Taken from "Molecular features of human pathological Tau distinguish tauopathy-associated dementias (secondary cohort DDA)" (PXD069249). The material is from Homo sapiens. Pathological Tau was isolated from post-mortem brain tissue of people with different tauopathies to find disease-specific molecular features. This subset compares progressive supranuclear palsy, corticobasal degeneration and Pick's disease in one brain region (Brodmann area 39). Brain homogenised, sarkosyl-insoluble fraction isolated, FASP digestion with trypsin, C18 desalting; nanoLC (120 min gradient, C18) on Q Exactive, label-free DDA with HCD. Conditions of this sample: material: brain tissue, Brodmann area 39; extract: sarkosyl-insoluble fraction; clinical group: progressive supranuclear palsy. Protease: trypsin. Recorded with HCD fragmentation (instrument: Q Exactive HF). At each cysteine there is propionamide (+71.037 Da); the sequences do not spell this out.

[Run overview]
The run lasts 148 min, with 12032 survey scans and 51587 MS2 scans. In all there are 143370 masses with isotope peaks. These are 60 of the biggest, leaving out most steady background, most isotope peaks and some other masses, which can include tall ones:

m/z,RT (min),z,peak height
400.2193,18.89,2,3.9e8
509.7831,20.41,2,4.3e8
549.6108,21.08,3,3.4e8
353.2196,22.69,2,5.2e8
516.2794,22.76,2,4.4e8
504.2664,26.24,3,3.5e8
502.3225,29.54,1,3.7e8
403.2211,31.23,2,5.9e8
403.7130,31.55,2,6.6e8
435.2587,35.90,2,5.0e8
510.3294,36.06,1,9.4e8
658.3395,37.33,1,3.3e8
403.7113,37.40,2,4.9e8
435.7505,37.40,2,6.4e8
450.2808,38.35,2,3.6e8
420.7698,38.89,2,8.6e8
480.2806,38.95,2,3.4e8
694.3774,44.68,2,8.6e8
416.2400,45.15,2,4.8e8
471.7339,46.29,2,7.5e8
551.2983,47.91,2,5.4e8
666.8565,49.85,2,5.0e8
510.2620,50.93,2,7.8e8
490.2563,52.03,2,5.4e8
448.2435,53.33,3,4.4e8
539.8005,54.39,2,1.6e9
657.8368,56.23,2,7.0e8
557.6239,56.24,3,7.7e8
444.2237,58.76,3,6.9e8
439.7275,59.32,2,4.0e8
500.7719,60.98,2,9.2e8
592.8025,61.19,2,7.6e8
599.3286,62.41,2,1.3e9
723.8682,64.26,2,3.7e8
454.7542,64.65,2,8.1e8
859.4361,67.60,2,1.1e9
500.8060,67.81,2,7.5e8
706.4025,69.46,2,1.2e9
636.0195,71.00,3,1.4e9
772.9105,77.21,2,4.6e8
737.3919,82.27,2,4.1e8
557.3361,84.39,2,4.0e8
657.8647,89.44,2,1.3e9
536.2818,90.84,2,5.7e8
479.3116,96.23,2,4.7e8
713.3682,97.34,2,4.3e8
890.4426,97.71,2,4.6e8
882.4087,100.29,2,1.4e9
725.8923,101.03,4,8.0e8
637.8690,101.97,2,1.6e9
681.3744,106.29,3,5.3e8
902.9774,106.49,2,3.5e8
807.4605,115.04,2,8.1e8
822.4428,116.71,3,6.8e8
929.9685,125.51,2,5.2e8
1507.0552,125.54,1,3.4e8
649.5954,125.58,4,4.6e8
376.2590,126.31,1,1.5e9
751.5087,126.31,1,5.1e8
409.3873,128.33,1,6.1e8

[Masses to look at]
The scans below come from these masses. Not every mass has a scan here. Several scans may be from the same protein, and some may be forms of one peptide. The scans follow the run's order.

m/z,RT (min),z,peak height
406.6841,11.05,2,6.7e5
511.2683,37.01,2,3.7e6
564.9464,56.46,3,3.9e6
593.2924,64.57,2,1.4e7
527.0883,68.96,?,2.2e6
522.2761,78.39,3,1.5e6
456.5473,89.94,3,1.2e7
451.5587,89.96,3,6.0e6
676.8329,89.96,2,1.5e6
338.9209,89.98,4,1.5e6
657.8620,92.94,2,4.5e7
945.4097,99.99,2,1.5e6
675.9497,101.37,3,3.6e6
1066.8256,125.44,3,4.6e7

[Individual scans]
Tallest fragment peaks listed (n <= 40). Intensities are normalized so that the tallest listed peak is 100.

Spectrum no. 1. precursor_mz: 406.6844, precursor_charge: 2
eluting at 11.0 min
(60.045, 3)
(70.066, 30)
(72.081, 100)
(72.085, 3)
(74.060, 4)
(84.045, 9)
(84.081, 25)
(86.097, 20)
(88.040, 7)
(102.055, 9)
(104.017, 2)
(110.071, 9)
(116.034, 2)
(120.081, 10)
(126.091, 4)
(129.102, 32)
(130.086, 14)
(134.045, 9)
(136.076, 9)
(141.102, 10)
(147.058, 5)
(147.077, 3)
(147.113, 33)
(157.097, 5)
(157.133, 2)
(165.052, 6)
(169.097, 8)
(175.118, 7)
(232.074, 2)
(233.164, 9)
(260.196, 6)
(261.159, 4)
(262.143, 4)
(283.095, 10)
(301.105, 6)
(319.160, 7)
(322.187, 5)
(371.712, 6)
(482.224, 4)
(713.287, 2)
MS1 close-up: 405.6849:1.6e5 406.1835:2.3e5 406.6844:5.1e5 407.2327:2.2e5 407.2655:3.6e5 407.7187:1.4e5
Possible identities:
1. VGCYGDK	0.99
Peaks accounted for: imm(V) 72.081, imm(K-NH3) 84.081, imm(D) 88.040, a2 129.102, y1-NH3 130.086, imm(Y) 136.076, y1 147.113, b2 157.097, int(GC) 232.074, y3 319.160, y4 482.224, y6 713.287

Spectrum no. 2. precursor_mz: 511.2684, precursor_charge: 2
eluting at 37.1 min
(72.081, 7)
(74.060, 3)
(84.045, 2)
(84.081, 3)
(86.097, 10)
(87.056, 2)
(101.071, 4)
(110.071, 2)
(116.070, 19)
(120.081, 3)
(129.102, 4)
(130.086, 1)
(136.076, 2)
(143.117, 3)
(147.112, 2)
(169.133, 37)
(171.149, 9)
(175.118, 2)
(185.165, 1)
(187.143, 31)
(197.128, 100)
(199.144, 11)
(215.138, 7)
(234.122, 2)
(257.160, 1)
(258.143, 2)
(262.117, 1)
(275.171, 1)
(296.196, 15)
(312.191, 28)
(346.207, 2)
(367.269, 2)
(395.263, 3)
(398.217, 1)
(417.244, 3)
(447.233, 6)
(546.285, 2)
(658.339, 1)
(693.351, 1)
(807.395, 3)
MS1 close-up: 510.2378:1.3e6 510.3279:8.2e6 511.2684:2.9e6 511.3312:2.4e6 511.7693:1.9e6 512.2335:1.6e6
Possible identities:
1. TLNFEAAQK	0.99
Peaks accounted for: a1 74.060, imm(E-H2O) 84.045, imm(K-NH3) 84.081, imm(L/I) 86.097, imm(N) 87.056, imm(Q) 101.071, imm(F) 120.081, y1-H2O 129.102, y1-NH3 130.086, y1 147.112, a2 187.143, b2-H2O 197.128, b2 215.138, int(NF-CO) 234.122, y2-H2O 257.160, y2-NH3 258.143, int(NF) 262.117, y2 275.171, y3 346.207, y4 417.244, y5 546.285, y6 693.351, y7 807.395

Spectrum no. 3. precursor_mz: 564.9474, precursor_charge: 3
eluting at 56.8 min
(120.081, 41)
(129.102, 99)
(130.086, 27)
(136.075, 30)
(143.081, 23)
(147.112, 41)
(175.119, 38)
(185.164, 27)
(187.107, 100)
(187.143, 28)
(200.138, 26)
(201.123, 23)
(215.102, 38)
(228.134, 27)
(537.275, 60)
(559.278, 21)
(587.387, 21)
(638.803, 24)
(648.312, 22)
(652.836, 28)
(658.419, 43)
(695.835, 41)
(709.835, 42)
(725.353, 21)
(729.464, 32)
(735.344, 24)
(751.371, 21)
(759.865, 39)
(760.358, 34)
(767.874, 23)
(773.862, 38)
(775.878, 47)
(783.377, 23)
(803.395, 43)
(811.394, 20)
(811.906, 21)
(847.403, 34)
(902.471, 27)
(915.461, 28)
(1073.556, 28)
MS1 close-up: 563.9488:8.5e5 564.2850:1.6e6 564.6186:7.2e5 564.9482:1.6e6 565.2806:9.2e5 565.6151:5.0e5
Possible identities:
1. AATSRYTLNFEAAQK + a sodium ion in place of a proton (+21.982 Da) (site open)	0.90
Peaks accounted for: imm(F) 120.081, y1-H2O 129.102, y1-NH3 130.086, imm(Y) 136.075, b2 143.081, y1 147.112, b11²⁺ 638.803, b13²⁺ 709.835, y12²⁺ 725.353, b7 751.371, b14²⁺ 773.862, y13²⁺ 775.878, y14²⁺ 811.394

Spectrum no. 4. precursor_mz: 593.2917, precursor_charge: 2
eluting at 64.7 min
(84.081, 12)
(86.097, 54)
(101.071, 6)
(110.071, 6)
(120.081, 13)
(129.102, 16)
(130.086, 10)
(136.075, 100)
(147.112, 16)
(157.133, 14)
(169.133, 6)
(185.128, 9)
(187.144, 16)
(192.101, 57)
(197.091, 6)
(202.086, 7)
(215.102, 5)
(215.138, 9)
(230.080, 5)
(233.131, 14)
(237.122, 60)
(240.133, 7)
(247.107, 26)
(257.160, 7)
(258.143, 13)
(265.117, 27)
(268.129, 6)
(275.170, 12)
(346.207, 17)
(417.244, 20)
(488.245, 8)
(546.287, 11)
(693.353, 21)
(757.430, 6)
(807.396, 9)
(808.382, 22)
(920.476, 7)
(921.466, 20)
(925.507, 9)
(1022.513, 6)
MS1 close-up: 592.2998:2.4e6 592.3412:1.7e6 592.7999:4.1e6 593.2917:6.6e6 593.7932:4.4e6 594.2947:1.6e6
Compared with scan 2, this peptide measures about 164.05 Da heavier. Recurring here: scan 2's y1, y2, y3, y4, y5 and y6.
Possible identities:
1. YTLN(deam)FEAAQK	0.98
Peaks accounted for: imm(K-NH3) 84.081, imm(L/I) 86.097, imm(Q) 101.071, imm(F) 120.081, y1-H2O 129.102, y1-NH3 130.086, imm(Y) 136.075, y1 147.112, int(TL-CO) 187.144, int(TL) 215.138, a2 237.122, b2-H2O 247.107, y2-H2O 257.160, y2-NH3 258.143, b2 265.117, y2 275.170, y3 346.207, y4 417.244, y5 546.287, y6 693.353, y7 808.382, y8 921.466, y9 1022.513

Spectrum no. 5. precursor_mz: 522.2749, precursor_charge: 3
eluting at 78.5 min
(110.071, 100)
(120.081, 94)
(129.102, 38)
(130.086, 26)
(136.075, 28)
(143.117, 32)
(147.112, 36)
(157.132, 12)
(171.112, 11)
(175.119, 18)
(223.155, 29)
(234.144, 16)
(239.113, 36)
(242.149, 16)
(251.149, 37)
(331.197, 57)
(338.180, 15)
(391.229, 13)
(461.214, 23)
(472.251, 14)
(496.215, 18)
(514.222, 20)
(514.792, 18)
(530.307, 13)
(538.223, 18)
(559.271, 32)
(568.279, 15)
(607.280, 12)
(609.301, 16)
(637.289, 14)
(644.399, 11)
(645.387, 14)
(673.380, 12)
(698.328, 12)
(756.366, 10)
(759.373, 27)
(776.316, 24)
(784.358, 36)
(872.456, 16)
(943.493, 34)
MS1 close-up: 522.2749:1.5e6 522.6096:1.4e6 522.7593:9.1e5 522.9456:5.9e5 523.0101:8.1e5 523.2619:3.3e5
Possible identities:
1. HLDGDVFHLTVPSK	0.99
Peaks accounted for: imm(H) 110.071, imm(F) 120.081, y1-H2O 129.102, y1-NH3 130.086, y1 147.112, a2 223.155, y2 234.144, b2 251.149, y3 331.197, a3 338.180, y7²⁺ 391.229, b8²⁺ 461.214, b5 538.223, b10-H2O²⁺ 559.271, b10²⁺ 568.279, a6 609.301, b6 637.289, y6 644.399, a7 756.366, b7 784.358

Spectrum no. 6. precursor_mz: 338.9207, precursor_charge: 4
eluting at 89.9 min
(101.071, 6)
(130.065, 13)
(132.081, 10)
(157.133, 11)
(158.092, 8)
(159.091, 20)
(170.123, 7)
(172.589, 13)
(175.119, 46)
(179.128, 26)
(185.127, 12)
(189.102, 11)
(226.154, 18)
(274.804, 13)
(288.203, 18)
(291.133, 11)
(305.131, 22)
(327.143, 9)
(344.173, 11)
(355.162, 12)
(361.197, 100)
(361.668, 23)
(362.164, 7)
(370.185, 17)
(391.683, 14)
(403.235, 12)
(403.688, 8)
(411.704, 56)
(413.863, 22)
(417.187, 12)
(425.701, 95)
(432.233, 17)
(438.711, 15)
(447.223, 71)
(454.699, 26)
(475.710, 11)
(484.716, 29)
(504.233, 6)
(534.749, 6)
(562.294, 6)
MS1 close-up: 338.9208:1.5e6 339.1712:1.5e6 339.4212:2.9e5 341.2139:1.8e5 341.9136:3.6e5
Possible identities:
1. LATVGELQAAWR with a calcium ion in place of two protons (+37.947 Da) (unlocalised)	0.40
Peaks accounted for: imm(Q) 101.071, a2 157.133, y1-NH3 158.092, imm(W) 159.091, y2-NH3²⁺ 172.589, y1 175.119, b2 185.127, y2-NH3 344.173, y2 361.197, y3 432.233, y8-H2O²⁺ 475.710, y8²⁺ 484.716

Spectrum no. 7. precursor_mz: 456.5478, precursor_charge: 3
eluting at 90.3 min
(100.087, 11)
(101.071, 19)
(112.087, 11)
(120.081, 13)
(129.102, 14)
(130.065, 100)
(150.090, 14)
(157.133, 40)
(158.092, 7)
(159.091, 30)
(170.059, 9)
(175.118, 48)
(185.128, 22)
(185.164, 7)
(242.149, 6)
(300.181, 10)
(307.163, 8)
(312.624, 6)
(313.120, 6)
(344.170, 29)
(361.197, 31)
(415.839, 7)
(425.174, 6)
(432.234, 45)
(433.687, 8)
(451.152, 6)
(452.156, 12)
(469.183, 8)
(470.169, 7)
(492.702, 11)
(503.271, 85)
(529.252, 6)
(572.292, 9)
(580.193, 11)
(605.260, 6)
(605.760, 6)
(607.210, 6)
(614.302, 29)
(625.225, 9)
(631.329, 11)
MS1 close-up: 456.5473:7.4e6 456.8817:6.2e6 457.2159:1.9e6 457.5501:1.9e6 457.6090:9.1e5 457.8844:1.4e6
Possible identities:
1. LATVGELQAAWR with an iron(III) ion in place of three protons (+52.911 Da) (unlocalised)	0.90
Peaks accounted for: imm(Q) 101.071, imm(R-NH3) 112.087, a2 157.133, y1-NH3 158.092, imm(W) 159.091, y1 175.118, b2 185.128, int(LQ) 242.149, y2-NH3 344.170, y2 361.197, y3 432.234, y4 503.271, y5-NH3 614.302, y5 631.329

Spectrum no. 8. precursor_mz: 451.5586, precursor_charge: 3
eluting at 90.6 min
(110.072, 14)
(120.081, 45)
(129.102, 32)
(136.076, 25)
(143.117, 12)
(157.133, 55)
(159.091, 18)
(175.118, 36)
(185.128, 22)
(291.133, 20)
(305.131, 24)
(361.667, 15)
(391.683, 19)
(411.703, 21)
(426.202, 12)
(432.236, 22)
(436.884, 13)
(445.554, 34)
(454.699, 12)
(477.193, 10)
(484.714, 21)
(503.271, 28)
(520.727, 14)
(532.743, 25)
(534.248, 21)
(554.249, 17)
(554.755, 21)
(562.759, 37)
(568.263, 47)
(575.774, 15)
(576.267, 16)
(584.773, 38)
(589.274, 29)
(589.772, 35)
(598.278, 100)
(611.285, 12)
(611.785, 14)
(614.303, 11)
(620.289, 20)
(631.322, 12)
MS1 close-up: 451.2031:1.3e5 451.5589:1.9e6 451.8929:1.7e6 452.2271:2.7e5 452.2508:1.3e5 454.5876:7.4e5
Compared with scan 7, the neutral mass is about 14.97 Da lighter. Recurring here: scan 7's b2, y1, y3, y4 and y5.
Possible identities:
1. LATVGELQAAWR, carrying a calcium ion in place of two protons (+37.947 Da) at an undetermined site	0.90
Peaks accounted for: a2 157.133, imm(W) 159.091, y1 175.118, b2 185.128, y3 432.236, precursor-H2O³⁺ 445.554, y8²⁺ 484.714, y4 503.271, y9²⁺ 534.248, y10-H2O²⁺ 575.774, y10²⁺ 584.773, y11-H2O²⁺ 611.285, y11-NH3²⁺ 611.785, y5-NH3 614.303, y11²⁺ 620.289, y5 631.322

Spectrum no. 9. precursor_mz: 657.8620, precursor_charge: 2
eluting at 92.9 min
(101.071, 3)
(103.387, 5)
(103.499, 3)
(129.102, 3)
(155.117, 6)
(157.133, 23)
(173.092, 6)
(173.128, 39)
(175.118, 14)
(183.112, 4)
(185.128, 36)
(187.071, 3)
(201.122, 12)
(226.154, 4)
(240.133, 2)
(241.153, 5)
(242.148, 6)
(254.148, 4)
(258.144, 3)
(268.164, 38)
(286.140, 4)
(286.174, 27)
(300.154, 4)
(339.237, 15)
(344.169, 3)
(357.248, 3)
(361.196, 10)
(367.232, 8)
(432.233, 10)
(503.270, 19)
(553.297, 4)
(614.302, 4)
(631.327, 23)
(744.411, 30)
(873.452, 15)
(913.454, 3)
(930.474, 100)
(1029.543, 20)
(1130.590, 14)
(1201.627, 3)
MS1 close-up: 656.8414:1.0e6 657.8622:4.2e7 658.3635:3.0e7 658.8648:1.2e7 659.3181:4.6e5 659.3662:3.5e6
Against scan 8, this peptide measures about 37.94 Da lighter. Shared peaks include that scan's b2, y1, y3, y4 and y5.
Possible identities:
1. LATVGELQAAWR	0.99
Peaks accounted for: imm(Q) 101.071, a2 157.133, int(AT) 173.092, int(TV-CO) 173.128, y1 175.118, int(TV-H2O) 183.112, b2 185.128, int(GE) 187.071, int(TV) 201.122, int(TVG-H2O) 240.133, int(LQ) 242.148, int(TVG) 258.144, b3-H2O 268.164, int(VGE) 286.140, b3 286.174, int(GEL) 300.154, y2-NH3 344.169, y2 361.196, b4-H2O 367.232, y3 432.233, y4 503.270, b6-H2O 553.297, y5-NH3 614.302, y5 631.327, y6 744.411, y7 873.452, y8-NH3 913.454, y8 930.474, y9 1029.543, y10 1130.590, y11 1201.627

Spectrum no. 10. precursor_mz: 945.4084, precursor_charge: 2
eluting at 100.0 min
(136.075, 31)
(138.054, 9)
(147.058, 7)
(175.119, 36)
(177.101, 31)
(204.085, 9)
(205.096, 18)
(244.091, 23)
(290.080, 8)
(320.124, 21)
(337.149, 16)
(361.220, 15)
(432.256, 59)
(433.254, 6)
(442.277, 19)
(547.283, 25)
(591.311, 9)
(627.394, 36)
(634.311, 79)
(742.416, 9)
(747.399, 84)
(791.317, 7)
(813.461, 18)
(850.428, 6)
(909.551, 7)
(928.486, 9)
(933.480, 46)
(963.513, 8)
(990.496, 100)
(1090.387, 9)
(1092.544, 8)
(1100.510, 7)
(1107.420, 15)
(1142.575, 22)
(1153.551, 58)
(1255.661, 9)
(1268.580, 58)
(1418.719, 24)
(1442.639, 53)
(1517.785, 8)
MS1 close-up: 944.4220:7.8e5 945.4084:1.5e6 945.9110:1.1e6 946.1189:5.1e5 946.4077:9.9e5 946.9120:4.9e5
Possible identities:
1. GFDQCDYGWLSDASVR	0.99
Peaks accounted for: imm(Y) 136.075, y1 175.119, a2 177.101, b2 205.096, int(DQ) 244.091, int(CD) 290.080, b3 320.124, y3 361.220, y4 432.256, y5 547.283, y6 634.311, y7 747.399, y8 933.480, y9 990.496, y10 1153.551, y11 1268.580, y12 1442.639

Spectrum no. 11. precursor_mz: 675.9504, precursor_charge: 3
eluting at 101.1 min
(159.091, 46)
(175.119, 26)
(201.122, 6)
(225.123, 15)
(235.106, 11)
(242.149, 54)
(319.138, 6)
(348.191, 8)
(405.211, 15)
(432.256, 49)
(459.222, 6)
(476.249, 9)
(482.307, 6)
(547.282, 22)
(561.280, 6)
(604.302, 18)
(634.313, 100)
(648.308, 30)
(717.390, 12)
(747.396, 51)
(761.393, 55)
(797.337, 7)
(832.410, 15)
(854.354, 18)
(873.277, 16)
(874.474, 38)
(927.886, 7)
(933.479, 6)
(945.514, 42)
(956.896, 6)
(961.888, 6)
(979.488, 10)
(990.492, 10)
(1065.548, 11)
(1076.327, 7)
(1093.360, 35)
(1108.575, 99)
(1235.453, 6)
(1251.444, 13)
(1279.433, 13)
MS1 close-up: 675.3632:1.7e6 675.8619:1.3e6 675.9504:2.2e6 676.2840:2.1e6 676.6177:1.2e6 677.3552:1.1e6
Relative to scan 10, this peptide measures about 136.03 Da heavier. Shared peaks include scan 10's y1, y4, y5, y6, y7, y8 and y9.
Possible identities:
1. NGFDQCDYGWLSDASVR with a sodium ion in place of a proton (+21.982 Da); the site is not settled	0.90
Peaks accounted for: imm(W) 159.091, y1 175.119, int(LS) 201.122, b3 319.138, y4 432.256, y5 547.282, y6 634.313, y7 747.396, y14²⁺ 854.354, b7 873.277, y15²⁺ 927.886, y8 933.479, y9 990.492, b9-NH3 1076.327, b9 1093.360, a10 1251.444, b10 1279.433

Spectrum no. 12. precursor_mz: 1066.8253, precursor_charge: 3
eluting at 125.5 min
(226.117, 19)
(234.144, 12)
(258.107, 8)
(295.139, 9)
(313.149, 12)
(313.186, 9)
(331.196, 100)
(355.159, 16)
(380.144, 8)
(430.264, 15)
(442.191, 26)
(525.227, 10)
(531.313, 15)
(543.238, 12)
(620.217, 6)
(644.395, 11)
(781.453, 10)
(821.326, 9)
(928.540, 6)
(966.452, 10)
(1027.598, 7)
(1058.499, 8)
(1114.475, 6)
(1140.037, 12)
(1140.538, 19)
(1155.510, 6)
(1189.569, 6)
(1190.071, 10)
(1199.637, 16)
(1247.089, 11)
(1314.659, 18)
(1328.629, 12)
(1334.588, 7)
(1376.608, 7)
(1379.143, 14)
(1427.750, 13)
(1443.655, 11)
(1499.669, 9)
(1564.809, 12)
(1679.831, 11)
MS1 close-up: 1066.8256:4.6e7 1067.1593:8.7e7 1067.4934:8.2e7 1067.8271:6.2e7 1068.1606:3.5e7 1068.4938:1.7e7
Relative to scan 5, the neutral mass is about 1633.65 Da heavier. The peaks in common include scan 5's y2, y3 and y6.
Possible identities:
1. SPQETYDVYCYVDHLDGDVFHLTVPSK	0.99
Peaks accounted for: int(PQ) 226.117, y2 234.144, int(QE) 258.107, b3-H2O 295.139, b3 313.149, y3-H2O 313.186, y3 331.196, int(PQE) 355.159, int(TYD) 380.144, y4 430.264, b4 442.191, b5-H2O 525.227, y5 531.313, b5 543.238, y6 644.395, y7 781.453, b7 821.326, y9 1027.598, y18²⁺ 1058.499, y19²⁺ 1140.037, y19²⁺ isotope 1140.538, y20²⁺ 1189.569, y20²⁺ isotope 1190.071, y11 1199.637, y21²⁺ 1247.089, y12 1314.659, y22²⁺ 1328.629, b22²⁺ 1334.588, b23-NH3²⁺ 1376.608, y23²⁺ 1379.143, y13 1427.750, y24²⁺ 1443.655, y14 1564.809, y15 1679.831

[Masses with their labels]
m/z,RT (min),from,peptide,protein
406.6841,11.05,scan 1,VGCYGDK,VCAN
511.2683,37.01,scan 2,TLNFEAAQK,VCAN
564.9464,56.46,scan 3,"AATSRYTLNFEAAQK plus a sodium ion in place of a proton (+21.982 Da), site not determined",VCAN
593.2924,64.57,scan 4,YTLN(deam)FEAAQK,VCAN
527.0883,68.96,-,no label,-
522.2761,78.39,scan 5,HLDGDVFHLTVPSK,VCAN
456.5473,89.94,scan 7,"LATVGELQAAWR plus an iron(III) ion in place of three protons (+52.911 Da), site not determined",VCAN
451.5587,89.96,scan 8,"LATVGELQAAWR, carrying a calcium ion in place of two protons (+37.947 Da) at an undetermined site",VCAN
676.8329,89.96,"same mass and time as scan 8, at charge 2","LATVGELQAAWR plus a calcium ion in place of two protons (+37.947 Da), site not determined",VCAN
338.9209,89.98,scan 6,"LATVGELQAAWR, carrying a calcium ion in place of two protons (+37.947 Da) at an undetermined site (only a guess)","VCAN, if the peptide is right"
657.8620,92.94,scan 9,LATVGELQAAWR,VCAN
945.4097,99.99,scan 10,GFDQCDYGWLSDASVR,VCAN
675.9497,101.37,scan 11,NGFDQCDYGWLSDASVR with a sodium ion in place of a proton (+21.982 Da) (unlocalised),VCAN
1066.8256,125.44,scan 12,SPQETYDVYCYVDHLDGDVFHLTVPSK,VCAN

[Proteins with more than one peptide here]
- Scans 1, 2, 3, 4, 5, 7, 8, 9, 10, 11 and 12: 9 peptides of Versican core protein (VCAN, P13611). These scans cover residues 156-170, 215-221, 234-260 and 277-305 of its 3396 residues. Scan 6 may belong here too.